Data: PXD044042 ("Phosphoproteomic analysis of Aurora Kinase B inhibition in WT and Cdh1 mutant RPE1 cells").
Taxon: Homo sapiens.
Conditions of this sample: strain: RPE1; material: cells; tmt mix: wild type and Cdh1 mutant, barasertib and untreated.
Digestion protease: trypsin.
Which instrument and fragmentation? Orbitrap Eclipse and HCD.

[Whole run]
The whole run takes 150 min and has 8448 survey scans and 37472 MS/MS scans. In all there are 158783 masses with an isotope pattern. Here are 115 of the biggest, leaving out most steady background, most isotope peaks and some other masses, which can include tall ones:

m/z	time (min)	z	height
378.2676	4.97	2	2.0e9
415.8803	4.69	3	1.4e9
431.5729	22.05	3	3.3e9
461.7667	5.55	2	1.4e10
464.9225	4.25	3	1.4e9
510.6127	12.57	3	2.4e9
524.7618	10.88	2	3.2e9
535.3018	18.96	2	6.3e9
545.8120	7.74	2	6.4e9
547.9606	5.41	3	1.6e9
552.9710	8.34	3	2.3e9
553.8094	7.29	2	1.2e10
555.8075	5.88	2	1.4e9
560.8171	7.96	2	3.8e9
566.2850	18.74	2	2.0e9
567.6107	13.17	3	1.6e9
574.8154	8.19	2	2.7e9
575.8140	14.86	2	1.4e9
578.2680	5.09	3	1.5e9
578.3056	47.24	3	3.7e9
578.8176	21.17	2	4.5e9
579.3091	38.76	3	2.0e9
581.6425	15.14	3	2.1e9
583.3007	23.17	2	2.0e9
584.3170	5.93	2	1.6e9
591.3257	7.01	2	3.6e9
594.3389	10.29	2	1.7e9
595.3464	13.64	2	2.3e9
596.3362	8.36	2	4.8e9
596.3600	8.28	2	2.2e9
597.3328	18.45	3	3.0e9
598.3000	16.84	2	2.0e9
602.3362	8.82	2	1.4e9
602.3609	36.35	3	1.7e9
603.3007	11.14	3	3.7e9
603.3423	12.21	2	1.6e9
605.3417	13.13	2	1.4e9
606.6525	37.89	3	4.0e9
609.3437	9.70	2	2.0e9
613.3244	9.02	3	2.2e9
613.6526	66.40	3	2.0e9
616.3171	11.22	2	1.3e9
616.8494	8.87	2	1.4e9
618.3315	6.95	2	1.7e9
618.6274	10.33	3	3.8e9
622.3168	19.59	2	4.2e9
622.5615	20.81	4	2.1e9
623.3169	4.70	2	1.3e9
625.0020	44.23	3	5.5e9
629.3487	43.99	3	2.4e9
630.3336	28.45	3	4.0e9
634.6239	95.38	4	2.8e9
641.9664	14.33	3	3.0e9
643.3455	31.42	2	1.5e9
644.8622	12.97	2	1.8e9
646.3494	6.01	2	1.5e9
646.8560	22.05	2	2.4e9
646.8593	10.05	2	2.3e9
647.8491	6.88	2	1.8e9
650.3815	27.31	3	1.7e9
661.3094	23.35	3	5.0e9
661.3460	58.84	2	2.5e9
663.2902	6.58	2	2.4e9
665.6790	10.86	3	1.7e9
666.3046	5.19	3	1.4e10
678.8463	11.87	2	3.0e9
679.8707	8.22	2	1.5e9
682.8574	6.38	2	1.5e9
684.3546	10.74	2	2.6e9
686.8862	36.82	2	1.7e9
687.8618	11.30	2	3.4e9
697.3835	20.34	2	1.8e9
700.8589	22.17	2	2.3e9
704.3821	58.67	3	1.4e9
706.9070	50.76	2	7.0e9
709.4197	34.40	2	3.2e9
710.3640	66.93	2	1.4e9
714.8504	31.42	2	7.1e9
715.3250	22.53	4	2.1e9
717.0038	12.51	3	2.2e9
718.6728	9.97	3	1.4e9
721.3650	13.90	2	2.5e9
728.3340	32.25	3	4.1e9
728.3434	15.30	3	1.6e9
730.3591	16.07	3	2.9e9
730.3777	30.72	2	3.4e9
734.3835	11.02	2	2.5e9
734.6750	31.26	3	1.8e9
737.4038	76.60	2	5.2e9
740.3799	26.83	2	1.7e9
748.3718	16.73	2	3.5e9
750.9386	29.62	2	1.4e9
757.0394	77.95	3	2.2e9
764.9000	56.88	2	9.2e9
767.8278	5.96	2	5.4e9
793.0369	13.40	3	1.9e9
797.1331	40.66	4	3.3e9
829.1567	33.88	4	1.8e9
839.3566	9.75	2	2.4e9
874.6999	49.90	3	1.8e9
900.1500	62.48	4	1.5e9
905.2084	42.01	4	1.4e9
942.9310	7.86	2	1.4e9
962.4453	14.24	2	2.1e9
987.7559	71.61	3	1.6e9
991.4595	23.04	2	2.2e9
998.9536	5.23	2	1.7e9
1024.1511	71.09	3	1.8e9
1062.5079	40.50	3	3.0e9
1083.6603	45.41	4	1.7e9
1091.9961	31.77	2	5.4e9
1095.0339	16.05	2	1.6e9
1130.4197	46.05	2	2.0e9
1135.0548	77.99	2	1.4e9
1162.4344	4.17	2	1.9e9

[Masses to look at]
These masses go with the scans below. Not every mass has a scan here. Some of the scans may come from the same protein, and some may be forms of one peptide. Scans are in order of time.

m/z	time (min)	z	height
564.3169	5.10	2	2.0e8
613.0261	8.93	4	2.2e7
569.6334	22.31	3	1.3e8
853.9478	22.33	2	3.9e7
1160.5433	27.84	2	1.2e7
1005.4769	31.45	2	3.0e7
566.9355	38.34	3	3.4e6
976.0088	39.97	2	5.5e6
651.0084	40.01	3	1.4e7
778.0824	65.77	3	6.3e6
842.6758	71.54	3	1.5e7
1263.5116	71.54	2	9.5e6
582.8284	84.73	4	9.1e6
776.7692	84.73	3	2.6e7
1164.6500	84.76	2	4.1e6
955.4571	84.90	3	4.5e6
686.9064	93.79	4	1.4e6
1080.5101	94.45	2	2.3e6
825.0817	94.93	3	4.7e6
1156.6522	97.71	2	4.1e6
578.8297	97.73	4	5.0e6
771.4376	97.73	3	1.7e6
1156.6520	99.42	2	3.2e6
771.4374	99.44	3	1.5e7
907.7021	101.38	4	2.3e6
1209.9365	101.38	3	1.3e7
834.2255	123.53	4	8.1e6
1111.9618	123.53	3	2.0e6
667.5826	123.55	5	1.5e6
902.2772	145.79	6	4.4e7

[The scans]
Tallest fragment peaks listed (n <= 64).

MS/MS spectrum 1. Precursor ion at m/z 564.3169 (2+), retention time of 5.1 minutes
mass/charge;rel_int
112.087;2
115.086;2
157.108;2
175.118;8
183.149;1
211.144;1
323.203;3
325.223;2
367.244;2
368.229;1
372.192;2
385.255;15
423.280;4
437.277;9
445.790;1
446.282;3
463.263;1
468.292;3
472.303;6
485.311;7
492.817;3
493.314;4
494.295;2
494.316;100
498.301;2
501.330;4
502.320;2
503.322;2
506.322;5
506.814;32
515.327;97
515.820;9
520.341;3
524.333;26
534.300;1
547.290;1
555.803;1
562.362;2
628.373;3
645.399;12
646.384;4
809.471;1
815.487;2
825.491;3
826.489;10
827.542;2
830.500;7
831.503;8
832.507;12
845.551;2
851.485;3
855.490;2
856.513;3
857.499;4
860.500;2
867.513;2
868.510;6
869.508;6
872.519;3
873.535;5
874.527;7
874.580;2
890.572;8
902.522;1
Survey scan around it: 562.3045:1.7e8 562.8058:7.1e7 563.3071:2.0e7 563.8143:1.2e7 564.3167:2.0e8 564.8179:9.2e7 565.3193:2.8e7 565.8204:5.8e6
Fragment ions: no assignments
Proposed peptides: no confident match

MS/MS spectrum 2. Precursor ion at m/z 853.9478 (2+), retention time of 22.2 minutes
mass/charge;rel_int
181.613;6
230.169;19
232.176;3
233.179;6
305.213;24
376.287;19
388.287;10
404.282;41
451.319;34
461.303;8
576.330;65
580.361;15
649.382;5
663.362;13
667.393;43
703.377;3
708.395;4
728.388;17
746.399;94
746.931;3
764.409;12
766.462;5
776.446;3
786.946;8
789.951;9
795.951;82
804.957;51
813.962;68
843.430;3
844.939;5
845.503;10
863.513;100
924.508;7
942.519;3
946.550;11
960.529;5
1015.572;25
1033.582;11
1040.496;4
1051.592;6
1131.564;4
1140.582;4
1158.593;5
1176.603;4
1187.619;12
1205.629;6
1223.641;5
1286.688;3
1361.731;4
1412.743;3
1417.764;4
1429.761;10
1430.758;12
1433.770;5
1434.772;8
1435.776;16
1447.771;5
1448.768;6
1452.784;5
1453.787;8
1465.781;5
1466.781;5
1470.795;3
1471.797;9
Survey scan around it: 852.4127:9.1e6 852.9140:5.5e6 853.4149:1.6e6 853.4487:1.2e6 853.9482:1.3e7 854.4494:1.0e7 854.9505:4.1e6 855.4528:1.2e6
Fragment ions:
- y1 +K[TMTpro], 451.319
- y2 +E, 580.361
- y3 +S, 667.393
- y4 +V, 766.462
- y5 +P, 863.513
- y7 +ST[Phospho], 1131.564
- b1 +[TMTpro]-V, 404.282
- b2 +G, 461.303
- b3 +D, 576.330
- b4 +S, 663.362
- b7 +T[Phospho]PV, 1040.496
- y3-H2O, 649.382
- y5-H2O, 845.503
- y6-H3PO4, 946.550
- y7-H3PO4, 1033.582
- y9-H3PO4, 1205.629
- b5-H3PO4, 746.399
- b7-H3PO4, 942.519
- b9-H3PO4, 1158.593
- a1, 376.287
- p-H3PO4^2+, 804.957
- p-H2O^2+, 844.939
- tag ion, 305.213
Proposed peptides:
1. [TMTpro]-VGDST[Phospho]PVSEK[TMTpro] (confidence 99%)

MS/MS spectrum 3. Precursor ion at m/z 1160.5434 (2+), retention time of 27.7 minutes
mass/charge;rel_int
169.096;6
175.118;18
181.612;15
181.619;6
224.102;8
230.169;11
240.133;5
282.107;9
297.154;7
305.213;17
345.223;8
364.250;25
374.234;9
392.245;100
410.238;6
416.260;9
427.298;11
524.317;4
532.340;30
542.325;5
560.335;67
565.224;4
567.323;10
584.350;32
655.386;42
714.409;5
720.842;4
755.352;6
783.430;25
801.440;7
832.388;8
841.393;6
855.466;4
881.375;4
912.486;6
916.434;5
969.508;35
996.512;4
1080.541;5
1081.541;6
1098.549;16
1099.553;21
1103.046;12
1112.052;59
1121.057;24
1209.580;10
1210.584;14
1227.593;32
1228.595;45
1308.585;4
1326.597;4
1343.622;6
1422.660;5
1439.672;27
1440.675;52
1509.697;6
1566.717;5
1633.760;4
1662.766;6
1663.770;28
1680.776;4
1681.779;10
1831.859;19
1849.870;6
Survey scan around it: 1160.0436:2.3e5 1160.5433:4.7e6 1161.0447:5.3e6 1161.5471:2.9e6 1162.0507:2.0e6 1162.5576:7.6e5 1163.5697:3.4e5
Fragment ions:
- y1 +R, 175.118
- y3 +GI, 345.223
- y4 +A, 416.260
- y6 +PA, 584.350
- y7 +A, 655.386
- y9 +AE, 855.466
- y10 +G, 912.486
- y11 +G, 969.508
- y12 +E, 1098.549
- y13 +E, 1227.593
- y15 +PD, 1439.672
- b1 +[TMTpro]-S, 392.245
- b3 +PA, 560.335
- b5 +PG, 714.409
- y6-NH3, 567.323
- y12-H2O, 1080.541
- y13-H2O, 1209.580
- y18-H3PO4, 1662.766
- b3-H2O, 542.325
- b6-H3PO4, 783.430
- a1, 364.250
- a3, 532.340
- internal-PA, 169.096
- internal-APA, 240.133
- internal-PAAG, 297.154
- internal-PAAGI, 410.238
- tag ion, 305.213
- y12-H2O isotope, 1081.541
- y12 isotope, 1099.553
- y13-H2O isotope, 1210.584
- y13 isotope, 1228.595
Proposed peptides:
1. [TMTpro]-SPAPGS[Phospho]PDEEGGAEAPAAGIR (confidence 99%)

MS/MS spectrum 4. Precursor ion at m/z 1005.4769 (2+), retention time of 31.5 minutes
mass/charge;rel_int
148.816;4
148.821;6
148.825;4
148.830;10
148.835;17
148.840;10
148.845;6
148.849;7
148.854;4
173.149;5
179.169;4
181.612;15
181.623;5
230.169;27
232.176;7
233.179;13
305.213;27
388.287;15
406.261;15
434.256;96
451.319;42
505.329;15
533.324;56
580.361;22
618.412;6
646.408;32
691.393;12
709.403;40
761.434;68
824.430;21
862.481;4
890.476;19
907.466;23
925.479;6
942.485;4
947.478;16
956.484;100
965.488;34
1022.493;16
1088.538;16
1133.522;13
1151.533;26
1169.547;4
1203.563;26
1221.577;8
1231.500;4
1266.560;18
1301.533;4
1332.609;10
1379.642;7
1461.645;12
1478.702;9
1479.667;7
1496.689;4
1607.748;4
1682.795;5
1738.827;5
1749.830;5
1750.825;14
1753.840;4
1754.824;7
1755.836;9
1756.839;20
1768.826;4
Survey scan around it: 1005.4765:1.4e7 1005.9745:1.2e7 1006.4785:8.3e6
Fragment ions:
- y1 +K[TMTpro], 451.319
- y2 +E, 580.361
- y3 +E, 709.403
- y4 +D, 824.430
- b1 +[TMTpro]-E, 434.256
- b2 +V, 533.324
- b3 +L, 646.408
- b4 +D, 761.434
- b5 +E, 890.476
- b8 +DT[Phospho]D, 1301.533
- y3-H2O, 691.393
- y5-H3PO4, 907.466
- y6-H3PO4, 1022.493
- y7-H3PO4, 1151.533
- y7-H2O, 1231.500
- y8-H3PO4, 1266.560
- y9-H3PO4, 1379.642
- y10-H3PO4, 1478.702
- b7-H3PO4, 1088.538
- b8-H3PO4, 1203.563
- b9-H3PO4, 1332.609
- b10-H3PO4, 1461.645
- a1, 406.261
- a2, 505.329
- a3, 618.412
- a5, 862.481
- p-H3PO4^2+, 956.484
- tag ion, 305.213
Proposed peptides:
1. [TMTpro]-EVLDEDT[Phospho]DEEK[TMTpro] (confidence 99%)

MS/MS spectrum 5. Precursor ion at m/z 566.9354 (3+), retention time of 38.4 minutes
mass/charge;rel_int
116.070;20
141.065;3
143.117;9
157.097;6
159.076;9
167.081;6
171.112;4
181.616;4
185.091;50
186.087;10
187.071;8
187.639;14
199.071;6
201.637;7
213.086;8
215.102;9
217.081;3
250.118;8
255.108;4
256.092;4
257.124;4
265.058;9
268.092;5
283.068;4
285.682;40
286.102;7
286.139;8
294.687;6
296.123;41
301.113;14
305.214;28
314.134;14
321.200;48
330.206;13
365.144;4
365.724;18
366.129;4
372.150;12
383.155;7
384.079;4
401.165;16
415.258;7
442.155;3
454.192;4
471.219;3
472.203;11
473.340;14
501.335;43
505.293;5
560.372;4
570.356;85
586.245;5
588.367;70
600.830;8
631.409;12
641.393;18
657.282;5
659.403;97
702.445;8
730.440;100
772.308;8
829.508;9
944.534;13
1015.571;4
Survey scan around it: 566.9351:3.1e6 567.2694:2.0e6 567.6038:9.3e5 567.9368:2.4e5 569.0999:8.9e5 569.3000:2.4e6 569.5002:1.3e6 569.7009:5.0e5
Fragment ions:
- y1 +P, 116.070
- y2 +S[Phospho], 283.068
- b2 +[TMTpro]-PV, 501.335
- b3 +S, 588.367
- b4 +A, 659.403
- b5 +A, 730.440
- b6 +V, 829.508
- b7 +D, 944.534
- b8 +A, 1015.571
- y2-H3PO4, 185.091
- y2-H2O, 265.058
- y3-H3PO4, 314.134
- y4-H3PO4, 401.165
- y5-H3PO4, 472.203
- y6-H3PO4, 586.245
- y7-H3PO4, 657.282
- y8-H3PO4, 772.308
- b3-H2O, 570.356
- b4-H2O, 641.393
- a2, 473.340
- a3, 560.372
- a4, 631.409
- a5, 702.445
- internal-SA-H2O, 141.065
- internal-AV-CO, 143.117
- internal-SA, 159.076
- internal-AV, 171.112
- internal-AN, 186.087
- internal-DA, 187.071
- internal-SE-H2O, 199.071
- internal-VD, 215.102
- internal-SE, 217.081
- internal-ANA, 257.124
- internal-AVD, 286.139
- internal-DAN, 301.113
- internal-DANA, 372.150
- internal-SES[Phospho], 384.079
- tag ion, 305.214
Proposed peptides:
1. [TMTpro]-PVSAAVDANASES[Phospho]P (confidence 99%)

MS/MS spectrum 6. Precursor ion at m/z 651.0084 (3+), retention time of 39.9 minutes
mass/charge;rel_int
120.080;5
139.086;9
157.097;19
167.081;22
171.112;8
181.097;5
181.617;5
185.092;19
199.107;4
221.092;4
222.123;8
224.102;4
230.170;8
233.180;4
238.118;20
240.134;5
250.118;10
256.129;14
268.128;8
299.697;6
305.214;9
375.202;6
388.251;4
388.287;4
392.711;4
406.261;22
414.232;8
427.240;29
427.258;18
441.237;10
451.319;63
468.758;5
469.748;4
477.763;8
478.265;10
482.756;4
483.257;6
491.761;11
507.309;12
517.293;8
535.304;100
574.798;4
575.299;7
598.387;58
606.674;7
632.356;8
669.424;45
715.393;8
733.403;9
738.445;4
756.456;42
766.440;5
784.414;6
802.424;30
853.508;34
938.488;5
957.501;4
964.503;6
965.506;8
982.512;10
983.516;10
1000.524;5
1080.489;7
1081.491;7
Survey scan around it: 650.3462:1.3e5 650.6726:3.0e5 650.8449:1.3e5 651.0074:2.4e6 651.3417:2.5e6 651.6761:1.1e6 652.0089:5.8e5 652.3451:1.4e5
Fragment ions:
- y1 +K[TMTpro], 451.319
- y2 +F, 598.387
- y2^2+, 299.697
- y3 +A, 669.424
- y4 +S, 756.456
- y5 +P, 853.508
- y5^2+, 427.258
- b1 +[TMTpro]-T, 406.261
- b2 +E, 535.304
- b3 +P, 632.356
- b4 +T, 733.403
- y4-H2O, 738.445
- b2-H2O, 517.293
- b4-H2O, 715.393
- b5-H3PO4, 802.424
- b7-H3PO4, 1000.524
- b7-H2O, 1080.489
- a2, 507.309
- internal-PS-CO, 157.097
- internal-PS-H2O, 167.081
- internal-PT-CO, 171.112
- internal-PT-H2O, 181.097
- internal-PS, 185.092
- internal-PT, 199.107
- internal-PSA-H2O, 238.118
- internal-PSA, 256.129
- F immonium, 120.080
- tag ion, 305.214
- b7-H2O isotope, 1081.491
Proposed peptides:
1. [TMTpro]-TEPTS[Phospho]PTPSAFK[TMTpro] (confidence 98%)

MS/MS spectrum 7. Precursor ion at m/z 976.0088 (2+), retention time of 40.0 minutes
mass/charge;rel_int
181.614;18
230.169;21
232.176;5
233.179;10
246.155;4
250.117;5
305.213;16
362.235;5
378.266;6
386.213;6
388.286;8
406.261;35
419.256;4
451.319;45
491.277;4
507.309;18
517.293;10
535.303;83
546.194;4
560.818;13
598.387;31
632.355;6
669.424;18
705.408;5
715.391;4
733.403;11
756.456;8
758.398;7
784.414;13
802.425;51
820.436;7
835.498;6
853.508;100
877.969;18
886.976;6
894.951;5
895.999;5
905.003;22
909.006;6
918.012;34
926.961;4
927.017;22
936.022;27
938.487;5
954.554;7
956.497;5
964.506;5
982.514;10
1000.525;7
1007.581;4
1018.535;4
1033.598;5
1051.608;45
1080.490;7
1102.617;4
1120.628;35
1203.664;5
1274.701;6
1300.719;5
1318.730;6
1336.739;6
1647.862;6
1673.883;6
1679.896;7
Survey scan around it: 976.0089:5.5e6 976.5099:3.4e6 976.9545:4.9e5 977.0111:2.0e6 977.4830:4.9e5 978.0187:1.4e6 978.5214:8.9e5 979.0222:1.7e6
The same neutral mass as scan 6, in a different charge state and at about the same time. The peaks in common include scan 6's b2, b3, b4, y1, y2, y3, y4 and y5.
Fragment ions:
- y1 +K[TMTpro], 451.319
- y2 +F, 598.387
- y3 +A, 669.424
- y4 +S, 756.456
- y5 +P, 853.508
- y6 +T, 954.554
- y7 +P, 1051.608
- b1 +[TMTpro]-T, 406.261
- b2 +E, 535.303
- b3 +P, 632.355
- b4 +T, 733.403
- y5-H2O, 835.498
- y7-H2O, 1033.598
- y8-H3PO4, 1120.628
- y8-H3PO4^2+, 560.818
- y10-H3PO4, 1318.730
- b2-H2O, 517.293
- b4-H2O, 715.391
- b5-H3PO4, 802.425
- b7-H3PO4, 1000.525
- b7-H2O, 1080.490
- a1, 378.266
- a2, 507.309
- a4, 705.408
- p-H3PO4^2+, 927.017
- tag ion, 305.213
Proposed peptides:
1. [TMTpro]-TEPTS[Phospho]PTPSAFK[TMTpro] (confidence 99%)

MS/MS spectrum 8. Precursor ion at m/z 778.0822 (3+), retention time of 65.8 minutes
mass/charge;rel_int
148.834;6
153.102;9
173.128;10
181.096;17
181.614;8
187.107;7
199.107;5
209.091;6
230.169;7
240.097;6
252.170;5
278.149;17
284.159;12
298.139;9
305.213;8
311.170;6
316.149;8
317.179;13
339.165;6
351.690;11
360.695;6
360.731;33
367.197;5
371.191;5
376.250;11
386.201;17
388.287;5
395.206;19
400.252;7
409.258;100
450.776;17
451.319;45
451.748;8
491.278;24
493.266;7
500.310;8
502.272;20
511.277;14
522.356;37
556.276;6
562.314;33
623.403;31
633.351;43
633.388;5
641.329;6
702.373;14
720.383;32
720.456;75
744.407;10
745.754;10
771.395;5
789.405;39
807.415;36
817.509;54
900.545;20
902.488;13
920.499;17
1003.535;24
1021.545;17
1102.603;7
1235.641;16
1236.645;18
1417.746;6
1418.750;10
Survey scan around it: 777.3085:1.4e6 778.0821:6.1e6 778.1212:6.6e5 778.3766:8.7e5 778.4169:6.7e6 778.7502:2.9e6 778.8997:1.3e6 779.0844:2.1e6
Fragment ions:
- y1 +K[TMTpro], 451.319
- y2 +A, 522.356
- y3 +T, 623.403
- y4 +P, 720.456
- y4^2+, 360.731
- y5 +P, 817.509
- y5^2+, 409.258
- b1 +[TMTpro]-A, 376.250
- b2 +D, 491.278
- b3 +A, 562.314
- b4 +A, 633.351
- b5 +S, 720.383
- b6 +S, 807.415
- b7 +L, 920.499
- b8 +T, 1021.545
- b10 +VD, 1235.641
- y5-H2O^2+, 400.252
- y6-H3PO4, 900.545
- y6-H3PO4^2+, 450.776
- y7-H3PO4^2+, 500.310
- b5-H2O, 702.373
- b6-H2O, 789.405
- b7-H2O, 902.488
- b8-H2O, 1003.535
- b9-H2O, 1102.603
- b12-H3PO4, 1417.746
- internal-PT-H2O, 181.096
- internal-PT, 199.107
- internal-TVD-H2O, 298.139
- internal-TVD, 316.149
- internal-PPTA, 367.197
- tag ion, 305.213
- b10 isotope, 1236.645
- b12-H3PO4 isotope, 1418.750
Proposed peptides:
1. [TMTpro]-ADAASSLTVDVT[Phospho]PPTAK[TMTpro] (confidence 99%)

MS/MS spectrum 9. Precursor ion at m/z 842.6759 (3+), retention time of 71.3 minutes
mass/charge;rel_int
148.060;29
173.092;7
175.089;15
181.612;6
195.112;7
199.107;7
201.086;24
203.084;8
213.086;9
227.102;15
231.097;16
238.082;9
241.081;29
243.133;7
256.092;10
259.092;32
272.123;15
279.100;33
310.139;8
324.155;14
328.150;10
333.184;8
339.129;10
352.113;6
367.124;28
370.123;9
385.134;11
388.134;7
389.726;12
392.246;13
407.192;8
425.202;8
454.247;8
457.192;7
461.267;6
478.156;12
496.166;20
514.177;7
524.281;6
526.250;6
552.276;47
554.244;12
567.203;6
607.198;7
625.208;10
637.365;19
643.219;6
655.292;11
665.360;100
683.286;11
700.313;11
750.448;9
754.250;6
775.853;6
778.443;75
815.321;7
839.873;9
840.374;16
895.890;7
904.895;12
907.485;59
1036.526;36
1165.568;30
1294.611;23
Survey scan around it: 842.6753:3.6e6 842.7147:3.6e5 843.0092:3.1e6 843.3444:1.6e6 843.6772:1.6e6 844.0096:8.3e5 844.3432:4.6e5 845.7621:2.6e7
Fragment ions:
- y1 +E, 148.060
- y2 +M, 279.100
- b1 +[TMTpro]-S, 392.246
- b2 +C[Carbamidomethyl], 552.276
- b3 +L, 665.360
- b4 +L, 778.443
- b5 +E, 907.485
- b6 +E, 1036.526
- b7 +E, 1165.568
- b8 +E, 1294.611
- a2, 524.281
- a3, 637.365
- a4, 750.448
- internal-EA-CO, 173.092
- internal-AM-CO, 175.089
- internal-EA, 201.086
- internal-AM, 203.084
- internal-EE-CO, 231.097
- internal-EE-H2O, 241.081
- internal-LE, 243.133
- internal-EE, 259.092
- internal-EAA, 272.123
- internal-EEE-H2O, 370.123
- internal-EEE, 388.134
Proposed peptides:
1. [TMTpro]-SC[Carbamidomethyl]LLEEEEES[Phospho]GEEAAEAME (confidence 99%)

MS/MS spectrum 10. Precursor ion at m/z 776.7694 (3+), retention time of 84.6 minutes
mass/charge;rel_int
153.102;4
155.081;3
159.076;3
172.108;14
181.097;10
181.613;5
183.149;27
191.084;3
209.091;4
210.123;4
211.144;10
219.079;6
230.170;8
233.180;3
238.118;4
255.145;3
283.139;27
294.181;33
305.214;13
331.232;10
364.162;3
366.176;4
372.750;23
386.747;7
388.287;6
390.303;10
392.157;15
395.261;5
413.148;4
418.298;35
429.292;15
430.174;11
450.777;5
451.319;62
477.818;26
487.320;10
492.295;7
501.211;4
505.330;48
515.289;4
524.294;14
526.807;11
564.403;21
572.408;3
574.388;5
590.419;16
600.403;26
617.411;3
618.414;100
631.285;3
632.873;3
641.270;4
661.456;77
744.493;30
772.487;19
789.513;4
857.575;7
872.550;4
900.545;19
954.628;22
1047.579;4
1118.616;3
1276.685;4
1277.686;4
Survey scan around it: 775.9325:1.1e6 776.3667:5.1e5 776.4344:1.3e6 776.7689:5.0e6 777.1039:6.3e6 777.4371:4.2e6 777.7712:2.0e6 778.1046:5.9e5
Fragment ions:
- y1 +K[TMTpro], 451.319
- y2 +L, 564.403
- y3 +P, 661.456
- y3^2+, 331.232
- y6^2+ +PIT[Phospho], 526.807
- b1 +[TMTpro]-I, 418.298
- b2 +S, 505.330
- b3 +L, 618.414
- b5 +PG, 772.487
- b6 +Q, 900.545
- b7 +M[Oxidation], 1047.579
- b8 +A, 1118.616
- b10 +GT, 1276.685
- y4-H3PO4, 744.493
- y4-H3PO4^2+, 372.750
- y5-H3PO4, 857.575
- y5-H3PO4^2+, 429.292
- y6-H3PO4, 954.628
- y6-H3PO4^2+, 477.818
- b2-H2O, 487.320
- b3-H2O, 600.403
- a1, 390.303
- a3, 590.419
- a6, 872.550
- internal-PG, 155.081
- internal-GT, 159.076
- internal-LP-CO, 183.149
- internal-M[Oxidation]A-CO, 191.084
- internal-LP, 211.144
- internal-M[Oxidation]A, 219.079
- internal-PGQ, 283.139
- internal-PIT[Phospho], 392.157
- internal-PGQM[Oxidation], 430.174
- internal-PGQM[Oxidation]A, 501.211
- tag ion, 305.214
- b10 isotope, 1277.686
Proposed peptides:
1. [TMTpro]-ISLPGQM[Oxidation]AGTPIT[Phospho]PLK[TMTpro] (confidence 99%)

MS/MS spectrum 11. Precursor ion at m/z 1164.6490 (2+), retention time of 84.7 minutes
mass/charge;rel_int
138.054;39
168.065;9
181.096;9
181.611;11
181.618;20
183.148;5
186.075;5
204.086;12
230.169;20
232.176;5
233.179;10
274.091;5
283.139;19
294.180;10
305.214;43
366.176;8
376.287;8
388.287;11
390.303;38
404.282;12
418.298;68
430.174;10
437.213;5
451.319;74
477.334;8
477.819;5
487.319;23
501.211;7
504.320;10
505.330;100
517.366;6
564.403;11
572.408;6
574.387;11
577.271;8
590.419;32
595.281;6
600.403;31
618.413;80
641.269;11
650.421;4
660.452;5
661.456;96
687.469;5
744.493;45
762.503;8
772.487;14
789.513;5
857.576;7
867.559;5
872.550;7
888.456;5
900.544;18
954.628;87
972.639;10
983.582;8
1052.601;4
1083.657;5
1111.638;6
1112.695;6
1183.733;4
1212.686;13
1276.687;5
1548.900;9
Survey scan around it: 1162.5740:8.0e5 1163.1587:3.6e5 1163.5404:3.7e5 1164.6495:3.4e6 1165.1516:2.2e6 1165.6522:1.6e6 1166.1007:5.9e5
The same neutral mass as scan 10, at another charge and at about the same time. The peaks in common include scan 10's b2, b3, b5, b6, b10, y1, y2 and y3.
Fragment ions:
- y1 +K[TMTpro], 451.319
- y2 +L, 564.403
- y3 +P, 661.456
- y6 +PIT[Phospho], 1052.601
- b1 +[TMTpro]-I, 418.298
- b2 +S, 505.330
- b3 +L, 618.413
- b5 +PG, 772.487
- b6 +Q, 900.544
- b10, 1276.687
- y4-H3PO4, 744.493
- y5-H3PO4, 857.576
- y6-H3PO4, 954.628
- y8-H3PO4, 1112.695
- y9-H3PO4, 1183.733
- b2-H2O, 487.319
- b3-H2O, 600.403
- b7-CH4SO, 983.582
- b9-CH4SO, 1111.638
- b10-CH4SO, 1212.686
- a1, 390.303
- a2, 477.334
- a3, 590.419
- a6, 872.550
- internal-PGQ, 283.139
- internal-PGQM[Oxidation], 430.174
- internal-PGQM[Oxidation]A, 501.211
- tag ion, 305.214
Proposed peptides:
1. [TMTpro]-ISLPGQM[Oxidation]AGTPIT[Phospho]PLK[TMTpro] (confidence 99%)

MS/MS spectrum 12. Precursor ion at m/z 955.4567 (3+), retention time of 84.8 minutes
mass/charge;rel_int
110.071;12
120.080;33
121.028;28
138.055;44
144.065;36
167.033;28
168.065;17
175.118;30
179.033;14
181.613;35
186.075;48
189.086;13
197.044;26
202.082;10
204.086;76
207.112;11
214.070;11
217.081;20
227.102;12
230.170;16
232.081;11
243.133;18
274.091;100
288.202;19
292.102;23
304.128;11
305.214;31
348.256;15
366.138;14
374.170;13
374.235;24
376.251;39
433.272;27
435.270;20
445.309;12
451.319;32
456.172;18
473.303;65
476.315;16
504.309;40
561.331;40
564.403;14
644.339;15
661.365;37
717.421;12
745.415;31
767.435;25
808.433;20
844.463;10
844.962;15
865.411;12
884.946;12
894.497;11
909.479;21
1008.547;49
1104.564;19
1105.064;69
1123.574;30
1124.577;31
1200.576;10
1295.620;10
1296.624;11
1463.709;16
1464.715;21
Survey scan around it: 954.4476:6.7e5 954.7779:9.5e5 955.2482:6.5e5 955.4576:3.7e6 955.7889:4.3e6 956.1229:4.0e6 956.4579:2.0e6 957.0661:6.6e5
Fragment ions:
- y1 +R, 175.118
- y2 +L, 288.202
- y3 +F, 435.270
- y5 +PE, 661.365
- y6 +F, 808.433
- y7 +T, 909.479
- y8 +V, 1008.547
- y9 +D, 1123.574
- y11 +GD, 1295.620
- y13 +PA, 1463.709
- b1 +[TMTpro]-A, 376.251
- b2 +G, 433.272
- b3 +A, 504.309
- b4 +G, 561.331
- b6 +PS, 745.415
- b11, 1200.576
- y5-NH3, 644.339
- a1, 348.256
- a3, 476.315
- a6, 717.421
- oxonium HexNAc fragment, 138.055
- oxonium HexNAc fragment, 144.065
- oxonium HexNAc-2H2O, 168.065
- oxonium HexNAc-H2O, 186.075
- oxonium HexNAc, 204.086
- oxonium NeuAc-H2O, 274.091
- oxonium NeuAc, 292.102
- oxonium HexHexNAc, 366.138
- Y0^2+, 1104.564
- internal-PE, 227.102
- internal-FPE, 374.170
- internal-PAGDD, 456.172
- F immonium, 120.080
- tag ion, 305.214
- y9 isotope, 1124.577
- y11 isotope, 1296.624
- y13 isotope, 1464.715
Proposed peptides:
1. [TMTpro]-AGAGPSPAGDDVTFPEFLR + O-linked sugar of composition HexNAc1Hex1NeuAc1 (+656.228 Da) (site open) (confidence 90%)

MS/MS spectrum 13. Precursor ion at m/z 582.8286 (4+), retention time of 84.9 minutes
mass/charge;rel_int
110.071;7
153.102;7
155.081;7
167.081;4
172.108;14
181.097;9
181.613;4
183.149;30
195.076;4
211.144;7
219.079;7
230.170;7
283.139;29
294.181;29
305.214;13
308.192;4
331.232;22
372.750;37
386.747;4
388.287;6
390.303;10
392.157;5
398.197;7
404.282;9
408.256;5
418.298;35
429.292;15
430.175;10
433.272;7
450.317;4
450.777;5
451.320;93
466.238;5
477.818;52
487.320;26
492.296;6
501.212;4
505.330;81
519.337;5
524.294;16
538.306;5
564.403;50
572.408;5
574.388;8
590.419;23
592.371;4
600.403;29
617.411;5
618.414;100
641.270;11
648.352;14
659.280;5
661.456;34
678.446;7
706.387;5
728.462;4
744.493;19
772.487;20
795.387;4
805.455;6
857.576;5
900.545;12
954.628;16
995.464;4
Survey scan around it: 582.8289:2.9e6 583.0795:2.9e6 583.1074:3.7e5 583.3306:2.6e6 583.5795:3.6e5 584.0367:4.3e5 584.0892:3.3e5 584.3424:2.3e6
The same neutral mass as scan 10, at another charge and at about the same time. The peaks in common include that scan's b2, b3, b5, b6, y1, y2, y3 and y3^2+.
Fragment ions:
- y1 +K[TMTpro], 451.320
- y2 +L, 564.403
- y3 +P, 661.456
- y3^2+, 331.232
- b1 +[TMTpro]-I, 418.298
- b2 +S, 505.330
- b3 +L, 618.414
- b5 +PG, 772.487
- b6 +Q, 900.545
- y4-H3PO4, 744.493
- y4-H3PO4^2+, 372.750
- y5-H3PO4, 857.576
- y5-H3PO4^2+, 429.292
- y6-H3PO4, 954.628
- y6-H3PO4^2+, 477.818
- y9-H3PO4^2+, 592.371
- b2-H2O, 487.320
- b3-H2O, 600.403
- a1, 390.303
- a3, 590.419
- internal-PG, 155.081
- internal-LP-CO, 183.149
- internal-LP, 211.144
- internal-M[Oxidation]A, 219.079
- internal-PGQ, 283.139
- internal-PIT[Phospho], 392.157
- internal-PGQM[Oxidation], 430.175
- internal-PGQM[Oxidation]A, 501.212
- tag ion, 305.214
Proposed peptides:
1. [TMTpro]-ISLPGQM[Oxidation]AGTPIT[Phospho]PLK[TMTpro] (confidence 99%)

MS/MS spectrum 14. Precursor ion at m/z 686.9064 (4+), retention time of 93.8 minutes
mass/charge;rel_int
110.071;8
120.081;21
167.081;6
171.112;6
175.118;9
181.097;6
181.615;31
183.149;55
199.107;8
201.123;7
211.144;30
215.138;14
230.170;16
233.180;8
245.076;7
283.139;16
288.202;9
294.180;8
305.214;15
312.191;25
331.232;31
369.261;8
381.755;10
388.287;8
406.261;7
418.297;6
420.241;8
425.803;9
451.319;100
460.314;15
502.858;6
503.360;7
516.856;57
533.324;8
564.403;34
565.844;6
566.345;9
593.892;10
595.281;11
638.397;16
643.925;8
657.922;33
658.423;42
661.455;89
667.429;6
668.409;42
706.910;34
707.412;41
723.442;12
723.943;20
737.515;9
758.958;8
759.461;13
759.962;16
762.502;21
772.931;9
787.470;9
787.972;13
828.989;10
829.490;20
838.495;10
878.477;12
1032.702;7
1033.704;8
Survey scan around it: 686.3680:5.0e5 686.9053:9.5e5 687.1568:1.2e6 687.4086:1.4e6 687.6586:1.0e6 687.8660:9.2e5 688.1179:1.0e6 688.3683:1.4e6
Against scan 10, this peptide measures about 416.31 Da heavier. Recurring here: scan 10's y1, y2, y3 and y3^2+.
Fragment ions:
- y1 +K[TMTpro], 451.319
- y2 +L, 564.403
- y3 +P, 661.455
- y3^2+, 331.232
- y4 +T, 762.502
- y4^2+, 381.755
- b1 +[TMTpro]-K[TMTpro], 737.515
- b1^2+, 369.261
- b2^2+ +I, 425.803
- b4^2+ +S[Phospho]L, 565.844
- b7^2+ +PGQ, 706.910
- b3-H3PO4^2+, 460.314
- b4-H3PO4, 1032.702
- b4-H3PO4^2+, 516.856
- b6-H3PO4^2+, 593.892
- b7-H3PO4^2+, 657.922
- b8-H3PO4^2+, 723.442
- b9-H3PO4^2+, 758.958
- b10-H3PO4^2+, 787.470
- b11-NH3^2+, 878.477
- internal-TP-CO, 171.112
- internal-TP-H2O, 181.097
- internal-LP-CO, 183.149
- internal-TP, 199.107
- internal-LP, 211.144
- internal-IT, 215.138
- internal-PGQ, 283.139
- internal-TPI-H2O, 294.180
- internal-TPI, 312.191
- tag ion, 305.214
- b4^2+ isotope, 566.345
- b7-H3PO4^2+ isotope, 658.423
- b7^2+ isotope, 707.412
- b8-H3PO4^2+ isotope, 723.943
- b9-H3PO4^2+ isotope, 759.461
- b9-H3PO4^2+ 2nd isotope, 759.962
- b10-H3PO4^2+ isotope, 787.972
- b4-H3PO4 isotope, 1033.704
Proposed peptides:
1. [TMTpro]-K[TMTpro]IS[Phospho]LPGQMAGTPITPLK[TMTpro] (confidence 99%)

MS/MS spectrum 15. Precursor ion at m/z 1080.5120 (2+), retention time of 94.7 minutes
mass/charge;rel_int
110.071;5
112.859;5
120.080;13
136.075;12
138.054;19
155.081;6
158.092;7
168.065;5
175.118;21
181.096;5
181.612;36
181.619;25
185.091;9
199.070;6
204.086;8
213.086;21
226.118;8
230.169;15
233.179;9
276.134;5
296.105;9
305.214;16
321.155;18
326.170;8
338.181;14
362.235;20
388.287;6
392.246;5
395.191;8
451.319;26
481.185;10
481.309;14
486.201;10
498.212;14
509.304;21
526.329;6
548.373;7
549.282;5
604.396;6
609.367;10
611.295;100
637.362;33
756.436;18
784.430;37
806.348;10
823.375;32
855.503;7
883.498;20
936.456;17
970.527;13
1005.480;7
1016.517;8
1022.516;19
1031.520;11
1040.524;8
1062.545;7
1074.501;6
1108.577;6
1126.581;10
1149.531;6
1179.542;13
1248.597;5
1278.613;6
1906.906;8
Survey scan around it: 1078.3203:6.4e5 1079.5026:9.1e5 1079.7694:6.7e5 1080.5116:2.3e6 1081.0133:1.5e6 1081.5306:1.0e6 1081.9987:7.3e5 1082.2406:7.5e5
Fragment ions:
- y1 +R, 175.118
- y2 +Y, 338.181
- y3 +C[Carbamidomethyl], 498.212
- y4 +I, 611.295
- y6 +PD, 823.375
- y7 +L, 936.456
- b1 +[TMTpro]-G, 362.235
- b2 +F, 509.304
- b3 +Q, 637.362
- b4 +F, 784.430
- b5 +V, 883.498
- b6 +S, 970.527
- y1-NH3, 158.092
- y2-NH3, 321.155
- y3-NH3, 481.185
- y6-NH3, 806.348
- y8-H3PO4, 1005.480
- y10-H3PO4, 1179.542
- y11-H3PO4, 1278.613
- b8-H3PO4, 1126.581
- a2, 481.309
- a3, 609.367
- a4, 756.436
- a5, 855.503
- p-H3PO4^2+, 1031.520
- internal-PD-CO, 185.091
- internal-PD, 213.086
- internal-FQ, 276.134
- internal-LPD, 326.170
- internal-PDIC[Carbamidomethyl], 486.201
- F immonium, 120.080
- Y immonium, 136.075
- tag ion, 305.214
Proposed peptides:
1. [TMTpro]-GFQFVSSS[Phospho]LPDIC[Carbamidomethyl]YR (confidence 95%)

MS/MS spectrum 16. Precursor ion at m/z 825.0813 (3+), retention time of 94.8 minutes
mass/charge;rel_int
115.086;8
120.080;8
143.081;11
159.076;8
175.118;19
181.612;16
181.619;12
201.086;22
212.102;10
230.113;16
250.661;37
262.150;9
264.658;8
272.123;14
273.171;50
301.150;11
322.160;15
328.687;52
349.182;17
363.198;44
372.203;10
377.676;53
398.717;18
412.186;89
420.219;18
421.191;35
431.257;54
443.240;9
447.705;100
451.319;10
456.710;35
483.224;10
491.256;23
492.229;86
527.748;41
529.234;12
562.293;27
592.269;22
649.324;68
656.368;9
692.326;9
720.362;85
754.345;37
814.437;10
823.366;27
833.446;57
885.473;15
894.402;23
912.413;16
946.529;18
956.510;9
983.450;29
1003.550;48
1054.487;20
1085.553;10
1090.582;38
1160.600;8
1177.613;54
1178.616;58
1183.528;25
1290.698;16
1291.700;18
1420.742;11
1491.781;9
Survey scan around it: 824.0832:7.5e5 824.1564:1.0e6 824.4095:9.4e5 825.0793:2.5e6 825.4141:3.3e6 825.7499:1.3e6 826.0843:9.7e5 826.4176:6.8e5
Fragment ions:
- y1 +R, 175.118
- y2 +S, 262.150
- y3 +S, 349.182
- y4 +A, 420.219
- y5 +A, 491.256
- y6 +A, 562.293
- y7 +S, 649.324
- y8 +A, 720.362
- y9 +L, 833.446
- y10 +L, 946.529
- y11 +G, 1003.550
- y12 +S, 1090.582
- y13 +S, 1177.613
- y14 +L, 1290.698
- b2 +[TMTpro]-GS[Phospho], 529.234
- b4 +PQ, 754.345
- b6 +SA, 912.413
- b7 +A, 983.450
- b8 +A, 1054.487
- b9 +E, 1183.528
- b2-H3PO4, 431.257
- b4-H3PO4, 656.368
- b5-H2O, 823.366
- b6-H3PO4, 814.437
- b6-H2O, 894.402
- b7-H3PO4, 885.473
- b8-H3PO4, 956.510
- b9-H3PO4, 1085.553
- internal-AA-CO, 115.086
- internal-AA, 143.081
- internal-SA, 159.076
- internal-AE, 201.086
- internal-SAA-H2O, 212.102
- internal-SAA, 230.113
- internal-AAE, 272.123
- internal-SAAA, 301.150
- y13 isotope, 1178.616
- y14 isotope, 1291.700
Proposed peptides:
1. [TMTpro]-GS[Phospho]PQSAAAELSSGLLASAAASSR (confidence 99%)

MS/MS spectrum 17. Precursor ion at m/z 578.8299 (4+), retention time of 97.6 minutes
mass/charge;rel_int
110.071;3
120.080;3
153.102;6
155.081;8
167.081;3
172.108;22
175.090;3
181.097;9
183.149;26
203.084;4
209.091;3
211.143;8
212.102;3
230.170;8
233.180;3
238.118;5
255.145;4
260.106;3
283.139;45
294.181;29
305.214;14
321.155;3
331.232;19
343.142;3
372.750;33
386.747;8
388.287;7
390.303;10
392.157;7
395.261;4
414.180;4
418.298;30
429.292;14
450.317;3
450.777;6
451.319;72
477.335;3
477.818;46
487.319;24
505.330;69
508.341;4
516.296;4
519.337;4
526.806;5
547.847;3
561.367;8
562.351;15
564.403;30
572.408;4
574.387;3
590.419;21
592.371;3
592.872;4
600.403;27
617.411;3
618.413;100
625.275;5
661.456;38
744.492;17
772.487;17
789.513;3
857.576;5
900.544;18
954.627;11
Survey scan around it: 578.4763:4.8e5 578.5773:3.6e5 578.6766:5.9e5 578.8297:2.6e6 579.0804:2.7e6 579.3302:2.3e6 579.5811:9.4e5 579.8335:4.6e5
Relative to scan 11, this peptide measures about 15.99 Da lighter. Shared peaks include that scan's b1, b2, b3, b5, b6, y1, y2 and y3.
Fragment ions:
- y1 +K[TMTpro], 451.319
- y2 +L, 564.403
- y3 +P, 661.456
- y3^2+, 331.232
- y6^2+ +PIT[Phospho], 526.806
- b1 +[TMTpro]-I, 418.298
- b2 +S, 505.330
- b3 +L, 618.413
- b5 +PG, 772.487
- b6 +Q, 900.544
- y4-H3PO4, 744.492
- y4-H3PO4^2+, 372.750
- y5-H3PO4, 857.576
- y5-H3PO4^2+, 429.292
- y6-H3PO4, 954.627
- y6-H3PO4^2+, 477.818
- y9-H3PO4^2+, 592.371
- b2-H2O, 487.319
- b3-H2O, 600.403
- a1, 390.303
- a2, 477.335
- a3, 590.419
- internal-PG, 155.081
- internal-MA-CO, 175.090
- internal-LP-CO, 183.149
- internal-MA, 203.084
- internal-LP, 211.143
- internal-QM, 260.106
- internal-PGQ, 283.139
- internal-PIT[Phospho], 392.157
- internal-PGQM, 414.180
- tag ion, 305.214
- y9-H3PO4^2+ isotope, 592.872
Proposed peptides:
1. [TMTpro]-ISLPGQMAGTPIT[Phospho]PLK[TMTpro] (confidence 99%)

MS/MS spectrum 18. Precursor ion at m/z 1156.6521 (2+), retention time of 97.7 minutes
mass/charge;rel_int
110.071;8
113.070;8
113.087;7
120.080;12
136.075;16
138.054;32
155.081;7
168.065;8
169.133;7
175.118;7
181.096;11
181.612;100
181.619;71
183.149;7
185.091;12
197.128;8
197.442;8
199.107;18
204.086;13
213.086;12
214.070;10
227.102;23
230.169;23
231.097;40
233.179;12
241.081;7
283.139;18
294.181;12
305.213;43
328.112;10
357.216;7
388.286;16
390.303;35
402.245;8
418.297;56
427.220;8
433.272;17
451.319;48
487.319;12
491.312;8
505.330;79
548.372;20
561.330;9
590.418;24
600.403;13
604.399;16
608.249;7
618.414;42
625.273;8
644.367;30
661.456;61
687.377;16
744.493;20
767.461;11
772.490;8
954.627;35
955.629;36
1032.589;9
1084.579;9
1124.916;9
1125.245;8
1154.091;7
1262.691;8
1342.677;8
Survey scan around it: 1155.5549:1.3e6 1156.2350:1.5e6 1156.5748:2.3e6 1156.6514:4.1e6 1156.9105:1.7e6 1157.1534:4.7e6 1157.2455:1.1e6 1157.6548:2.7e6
The same neutral mass as scan 17, at another charge and at about the same time. Shared peaks include scan 17's b1, b2, b3, b5, y1 and y3.
Fragment ions:
- y1 +K[TMTpro], 451.319
- y3 +PL, 661.456
- b1 +[TMTpro]-I, 418.297
- b2 +S, 505.330
- b3 +L, 618.414
- b5 +PG, 772.490
- y4-H3PO4, 744.493
- y6-H3PO4, 954.627
- b2-H2O, 487.319
- b3-H2O, 600.403
- a1, 390.303
- a3, 590.418
- internal-PGQ, 283.139
- tag ion, 305.213
- y6-H3PO4 isotope, 955.629
Proposed peptides:
1. [TMTpro]-ISLPGQMAGTPIT[Phospho]PLK[TMTpro] (confidence 98%)

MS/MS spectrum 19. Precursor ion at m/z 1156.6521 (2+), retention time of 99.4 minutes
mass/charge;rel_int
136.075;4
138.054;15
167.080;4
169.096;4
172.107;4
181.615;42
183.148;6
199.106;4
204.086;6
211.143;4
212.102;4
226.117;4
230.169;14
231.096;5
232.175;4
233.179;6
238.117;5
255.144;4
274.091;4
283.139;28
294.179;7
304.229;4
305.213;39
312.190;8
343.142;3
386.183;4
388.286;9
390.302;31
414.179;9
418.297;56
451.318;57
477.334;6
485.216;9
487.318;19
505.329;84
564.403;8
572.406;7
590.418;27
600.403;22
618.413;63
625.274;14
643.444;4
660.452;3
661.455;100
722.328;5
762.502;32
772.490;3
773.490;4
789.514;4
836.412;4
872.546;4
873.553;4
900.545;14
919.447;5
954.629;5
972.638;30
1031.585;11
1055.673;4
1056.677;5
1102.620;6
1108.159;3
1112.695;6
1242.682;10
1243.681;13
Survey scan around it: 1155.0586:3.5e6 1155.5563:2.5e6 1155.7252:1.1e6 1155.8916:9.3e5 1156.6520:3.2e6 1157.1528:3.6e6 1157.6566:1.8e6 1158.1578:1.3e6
Same precursor as scan 18, but 2 min later. A modification may sit on another residue here, which would move the fragments between the two sites. Recurring here: scan 18's b1, b2, b3, b5, y1 and y3.
Fragment ions:
- y1 +K[TMTpro], 451.318
- y2 +L, 564.403
- y3 +P, 661.455
- y4 +T, 762.502
- y6 +PI, 972.638
- b1 +[TMTpro]-I, 418.297
- b2 +S, 505.329
- b3 +L, 618.413
- b5 +PG, 772.490
- b6 +Q, 900.545
- b7 +M, 1031.585
- b8 +A, 1102.620
- y3-H2O, 643.444
- y6-H2O, 954.629
- y7-H3PO4, 1055.673
- y8-H3PO4, 1112.695
- b2-H2O, 487.318
- b3-H2O, 600.403
- b10-H3PO4, 1242.682
- a1, 390.302
- a2, 477.334
- a3, 590.418
- a6, 872.546
- internal-LP-CO, 183.148
- internal-TP, 199.106
- internal-LP, 211.143
- internal-PGQ, 283.139
- internal-PIT-H2O, 294.179
- internal-PIT, 312.190
- internal-PGQM, 414.179
- internal-PGQMA, 485.216
- tag ion, 305.213
- a6 isotope, 873.553
- y7-H3PO4 isotope, 1056.677
- b10-H3PO4 isotope, 1243.681
Proposed peptides:
1. [TMTpro]-ISLPGQMAGT[Phospho]PITPLK[TMTpro] (confidence 99%)

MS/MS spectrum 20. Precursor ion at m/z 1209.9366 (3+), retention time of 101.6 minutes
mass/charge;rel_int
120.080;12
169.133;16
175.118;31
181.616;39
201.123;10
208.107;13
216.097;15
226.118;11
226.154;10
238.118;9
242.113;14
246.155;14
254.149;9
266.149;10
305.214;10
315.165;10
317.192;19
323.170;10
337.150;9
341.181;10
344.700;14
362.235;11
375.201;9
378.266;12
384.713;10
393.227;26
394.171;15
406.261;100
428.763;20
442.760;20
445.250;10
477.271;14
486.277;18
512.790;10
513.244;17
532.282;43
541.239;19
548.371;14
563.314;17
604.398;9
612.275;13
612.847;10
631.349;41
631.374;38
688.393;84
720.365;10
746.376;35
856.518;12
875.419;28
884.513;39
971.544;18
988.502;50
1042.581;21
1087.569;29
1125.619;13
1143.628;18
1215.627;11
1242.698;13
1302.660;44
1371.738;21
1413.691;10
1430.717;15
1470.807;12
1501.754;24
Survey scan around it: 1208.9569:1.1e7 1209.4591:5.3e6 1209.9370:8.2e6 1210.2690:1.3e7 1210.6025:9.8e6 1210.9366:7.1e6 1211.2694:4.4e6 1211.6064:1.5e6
Fragment ions:
- y1 +R, 175.118
- y2 +A, 246.155
- y3 +A, 317.192
- y4 +Q, 445.250
- y5 +S, 532.282
- y6 +V, 631.349
- y7 +D, 746.376
- y8 +E, 875.419
- y9 +L, 988.502
- y10 +V, 1087.569
- y11 +Q, 1215.627
- y12 +S, 1302.660
- y13 +Q, 1430.717
- y14 +A, 1501.754
- b1 +[TMTpro]-T, 406.261
- b3 +PQ, 631.374
- b4 +G, 688.393
- b6 +PV, 884.513
- b7 +S, 971.544
- b8 +A, 1042.581
- b9 +T, 1143.628
- b10 +V, 1242.698
- b11 +E, 1371.738
- b12 +V, 1470.807
- y13-NH3, 1413.691
- b9-H2O, 1125.619
- a1, 378.266
- a6, 856.518
- internal-TV, 201.123
- internal-QS, 216.097
- internal-PQ, 226.118
- internal-GPV, 254.149
- internal-SQV, 315.165
- internal-GPVS, 341.181
- F immonium, 120.080
- tag ion, 305.214
Proposed peptides:
1. [TMTpro]-TPQGPVSATVEVSS[Phospho]PTGFAQSQVLEDVSQAAR (confidence 70%)
2. [TMTpro]-TPQGPVSATVEVS[Phospho]SPTGFAQSQVLEDVSQAAR (confidence 15%)
3. [TMTpro]-TPQGPVSATVEVSSPT[Phospho]GFAQSQVLEDVSQAAR (confidence 10%)
These differ only in where the modification sits.

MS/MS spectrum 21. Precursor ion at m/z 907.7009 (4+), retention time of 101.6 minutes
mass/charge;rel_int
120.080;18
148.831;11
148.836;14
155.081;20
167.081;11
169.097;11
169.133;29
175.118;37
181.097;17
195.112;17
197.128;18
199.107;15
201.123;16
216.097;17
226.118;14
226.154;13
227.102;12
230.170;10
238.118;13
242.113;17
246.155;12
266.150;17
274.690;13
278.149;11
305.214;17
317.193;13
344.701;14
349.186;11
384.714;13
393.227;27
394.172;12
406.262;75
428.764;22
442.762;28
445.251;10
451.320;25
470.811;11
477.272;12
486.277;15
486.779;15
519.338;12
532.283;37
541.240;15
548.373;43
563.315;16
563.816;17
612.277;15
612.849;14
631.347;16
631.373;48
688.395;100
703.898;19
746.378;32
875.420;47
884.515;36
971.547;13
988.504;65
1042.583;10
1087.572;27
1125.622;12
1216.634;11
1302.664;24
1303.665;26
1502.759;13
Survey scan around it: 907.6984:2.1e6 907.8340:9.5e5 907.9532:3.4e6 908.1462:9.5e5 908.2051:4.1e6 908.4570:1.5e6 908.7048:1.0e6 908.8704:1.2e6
Fragment ions:
- y1 +R, 175.118
- y2 +A, 246.155
- y3 +A, 317.193
- y4 +Q, 445.251
- y5 +S, 532.283
- y6 +V, 631.347
- y7 +D, 746.378
- y8 +E, 875.420
- y9 +L, 988.504
- y10 +V, 1087.572
- y12 +SQ, 1302.664
- b1 +[TMTpro]-T, 406.262
- b3 +PQ, 631.373
- b4 +G, 688.395
- b6 +PV, 884.515
- b7 +S, 971.547
- b8 +A, 1042.583
- b9-H3PO4, 1125.622
- internal-GP, 155.081
- internal-PV-CO, 169.133
- internal-PT-H2O, 181.097
- internal-PV, 197.128
- internal-PT, 199.107
- internal-QS, 216.097
- internal-PQ, 226.118
- F immonium, 120.080
- tag ion, 305.214
- y12 isotope, 1303.665
Proposed peptides:
1. [TMTpro]-TPQGPVSAT[Phospho]VEVSSPTGFAQSQVLEDVSQAAR (confidence 90%)

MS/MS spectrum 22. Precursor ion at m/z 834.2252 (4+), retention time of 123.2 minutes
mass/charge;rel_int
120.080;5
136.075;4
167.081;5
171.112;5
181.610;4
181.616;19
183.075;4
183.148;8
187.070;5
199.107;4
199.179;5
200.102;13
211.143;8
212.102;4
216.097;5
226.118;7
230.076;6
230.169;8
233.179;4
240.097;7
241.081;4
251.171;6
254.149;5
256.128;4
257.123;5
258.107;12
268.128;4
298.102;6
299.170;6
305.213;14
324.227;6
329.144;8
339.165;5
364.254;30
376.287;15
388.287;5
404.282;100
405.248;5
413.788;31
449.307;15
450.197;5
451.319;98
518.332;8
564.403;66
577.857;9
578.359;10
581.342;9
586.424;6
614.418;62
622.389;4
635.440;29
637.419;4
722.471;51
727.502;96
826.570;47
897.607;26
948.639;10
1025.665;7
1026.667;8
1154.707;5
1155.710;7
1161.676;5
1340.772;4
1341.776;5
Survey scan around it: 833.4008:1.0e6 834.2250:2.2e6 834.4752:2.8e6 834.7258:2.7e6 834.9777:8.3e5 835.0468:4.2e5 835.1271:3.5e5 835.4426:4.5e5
Fragment ions:
- y1 +K[TMTpro], 451.319
- y2 +L, 564.403
- y3 +A, 635.440
- y4 +S, 722.471
- y6 +II, 948.639
- b1 +[TMTpro]-V, 404.282
- b3 +PI, 614.418
- b4 +L, 727.502
- b5 +V, 826.570
- b6 +A, 897.607
- b7 +Q, 1025.665
- b8 +E, 1154.707
- b10 +GE, 1340.772
- a1, 376.287
- a3, 586.424
- internal-VA, 171.112
- internal-PI-CO, 183.148
- internal-EG, 187.070
- internal-AQ, 200.102
- internal-PI, 211.143
- internal-SQ, 216.097
- internal-ND, 230.076
- internal-QE-H2O, 240.097
- internal-QQ, 257.123
- internal-QE, 258.107
- internal-VAQ, 299.170
- internal-PIL, 324.227
- internal-AQE, 329.144
- internal-PILVAQ, 622.389
- tag ion, 305.213
- b7 isotope, 1026.667
- b8 isotope, 1155.710
- b10 isotope, 1341.776
Proposed peptides:
1. [TMTpro]-VPILVAQEGESSQQLNDSSVIISALK[TMTpro] (confidence 99%)

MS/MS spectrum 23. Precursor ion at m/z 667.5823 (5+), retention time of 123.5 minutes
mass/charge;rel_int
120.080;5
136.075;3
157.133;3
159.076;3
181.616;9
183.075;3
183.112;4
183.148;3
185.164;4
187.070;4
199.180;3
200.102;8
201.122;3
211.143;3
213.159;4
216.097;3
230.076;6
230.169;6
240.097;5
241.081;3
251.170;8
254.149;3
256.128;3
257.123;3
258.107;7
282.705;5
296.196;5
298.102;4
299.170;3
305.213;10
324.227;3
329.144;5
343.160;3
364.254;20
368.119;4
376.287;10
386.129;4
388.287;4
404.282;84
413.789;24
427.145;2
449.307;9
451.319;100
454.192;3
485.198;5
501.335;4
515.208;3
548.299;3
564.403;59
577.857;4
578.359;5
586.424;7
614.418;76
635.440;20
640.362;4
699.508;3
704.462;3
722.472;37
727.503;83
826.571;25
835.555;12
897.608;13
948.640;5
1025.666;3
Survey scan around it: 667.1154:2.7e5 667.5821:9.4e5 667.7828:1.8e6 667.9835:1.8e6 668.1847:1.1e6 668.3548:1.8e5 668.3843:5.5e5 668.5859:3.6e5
Same neutral mass as scan 22, in a different charge state and at about the same time. Shared peaks include that scan's b5, b6, b7, y1, y2, y3, y4 and y6.
Fragment ions:
- y1 +K[TMTpro], 451.319
- y2 +L, 564.403
- y2^2+, 282.705
- y3 +A, 635.440
- y4 +S, 722.472
- y5 +I, 835.555
- y6 +I, 948.640
- b1 +[TMTpro]-V, 404.282
- b2 +P, 501.335
- b3 +I, 614.418
- b4 +L, 727.503
- b5 +V, 826.571
- b6 +A, 897.608
- b7 +Q, 1025.666
- y4-H2O, 704.462
- a1, 376.287
- a3, 586.424
- a4, 699.508
- internal-SA, 159.076
- internal-IS-H2O, 183.112
- internal-PI-CO, 183.148
- internal-LV-CO, 185.164
- internal-EG, 187.070
- internal-AQ, 200.102
- internal-IS, 201.122
- internal-PI, 211.143
- internal-LV, 213.159
- internal-SQ, 216.097
- internal-ND, 230.076
- internal-QE-H2O, 240.097
- internal-QQ, 257.123
- internal-QE, 258.107
- internal-VAQ, 299.170
- internal-PIL, 324.227
- internal-AQE, 329.144
- internal-LND, 343.160
- tag ion, 305.213
Proposed peptides:
1. [TMTpro]-VPILVAQEGESSQQLNDSSVIISALK[TMTpro] (confidence 99%)

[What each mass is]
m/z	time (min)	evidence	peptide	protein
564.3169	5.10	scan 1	not assigned	-
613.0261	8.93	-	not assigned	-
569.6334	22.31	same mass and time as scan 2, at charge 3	[TMTpro]-VGDST[Phospho]PVSEK[TMTpro]	GORASP2
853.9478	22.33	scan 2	[TMTpro]-VGDST[Phospho]PVSEK[TMTpro]	GORASP2
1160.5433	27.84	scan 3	[TMTpro]-SPAPGS[Phospho]PDEEGGAEAPAAGIR	SYNM
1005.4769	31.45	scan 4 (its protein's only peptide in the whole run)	[TMTpro]-EVLDEDT[Phospho]DEEK[TMTpro]	RABGAP1 (rests on one peptide)
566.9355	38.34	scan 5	[TMTpro]-PVSAAVDANASES[Phospho]P	GORASP2
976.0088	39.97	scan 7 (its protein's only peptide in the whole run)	[TMTpro]-TEPTS[Phospho]PTPSAFK[TMTpro]	PROSER1 (rests on one peptide)
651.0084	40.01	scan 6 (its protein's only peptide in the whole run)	[TMTpro]-TEPTS[Phospho]PTPSAFK[TMTpro]	PROSER1 (rests on one peptide)
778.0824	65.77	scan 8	[TMTpro]-ADAASSLTVDVT[Phospho]PPTAK[TMTpro]	GORASP2
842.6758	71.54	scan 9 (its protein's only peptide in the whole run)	[TMTpro]-SC[Carbamidomethyl]LLEEEEES[Phospho]GEEAAEAME	POP5 (rests on one peptide)
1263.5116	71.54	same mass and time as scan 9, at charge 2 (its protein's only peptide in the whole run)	[TMTpro]-SC[Carbamidomethyl]LLEEEEES[Phospho]GEEAAEAME	POP5 (rests on one peptide)
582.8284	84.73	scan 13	[TMTpro]-ISLPGQM[Oxidation]AGTPIT[Phospho]PLK[TMTpro]	GORASP2
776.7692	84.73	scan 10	[TMTpro]-ISLPGQM[Oxidation]AGTPIT[Phospho]PLK[TMTpro]	GORASP2
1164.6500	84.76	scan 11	[TMTpro]-ISLPGQM[Oxidation]AGTPIT[Phospho]PLK[TMTpro]	GORASP2
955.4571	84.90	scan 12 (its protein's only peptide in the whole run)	[TMTpro]-AGAGPSPAGDDVTFPEFLR with O-linked sugar of composition HexNAc1Hex1NeuAc1 (+656.228 Da); the site is not settled	CHST14 (rests on one peptide)
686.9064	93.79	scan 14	[TMTpro]-K[TMTpro]IS[Phospho]LPGQMAGTPITPLK[TMTpro]	GORASP2
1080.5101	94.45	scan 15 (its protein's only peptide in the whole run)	[TMTpro]-GFQFVSSS[Phospho]LPDIC[Carbamidomethyl]YR	CNBP (rests on one peptide)
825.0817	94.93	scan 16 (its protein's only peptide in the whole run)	[TMTpro]-GS[Phospho]PQSAAAELSSGLLASAAASSR	FOXC1 (rests on one peptide)
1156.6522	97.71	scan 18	[TMTpro]-ISLPGQMAGTPIT[Phospho]PLK[TMTpro]	GORASP2
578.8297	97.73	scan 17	[TMTpro]-ISLPGQMAGTPIT[Phospho]PLK[TMTpro]	GORASP2
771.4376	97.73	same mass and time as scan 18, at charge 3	[TMTpro]-ISLPGQMAGTPIT[Phospho]PLK[TMTpro]	GORASP2
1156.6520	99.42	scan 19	[TMTpro]-ISLPGQMAGT[Phospho]PITPLK[TMTpro]	GORASP2
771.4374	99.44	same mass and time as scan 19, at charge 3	[TMTpro]-ISLPGQMAGT[Phospho]PITPLK[TMTpro]	GORASP2
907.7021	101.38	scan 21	[TMTpro]-TPQGPVSAT[Phospho]VEVSSPTGFAQSQVLEDVSQAAR	SYNM
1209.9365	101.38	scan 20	[TMTpro]-TPQGPVSATVEVSS[Phospho]PTGFAQSQVLEDVSQAAR (site uncertain)	SYNM
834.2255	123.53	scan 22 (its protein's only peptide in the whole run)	[TMTpro]-VPILVAQEGESSQQLNDSSVIISALK[TMTpro]	PTGES2 (rests on one peptide)
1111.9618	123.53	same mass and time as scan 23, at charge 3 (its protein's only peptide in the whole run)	[TMTpro]-VPILVAQEGESSQQLNDSSVIISALK[TMTpro]	PTGES2 (rests on one peptide)
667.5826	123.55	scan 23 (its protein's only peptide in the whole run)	[TMTpro]-VPILVAQEGESSQQLNDSSVIISALK[TMTpro]	PTGES2 (rests on one peptide)
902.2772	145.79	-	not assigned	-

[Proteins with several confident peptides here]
- Scans 2, 5, 8, 10, 11, 13, 14, 17, 18 and 19: 5 peptides of Golgi reassembly-stacking protein 2 (GORASP2, Q9H8Y8). These scans cover residues 212-228, 404-420 and 429-452 of its 452 residues.
- Scans 3, 20 and 21: 2 peptides of Synemin (SYNM, O15061). These scans cover residues 1044-1064 and 1094-1125 of its 1565 residues.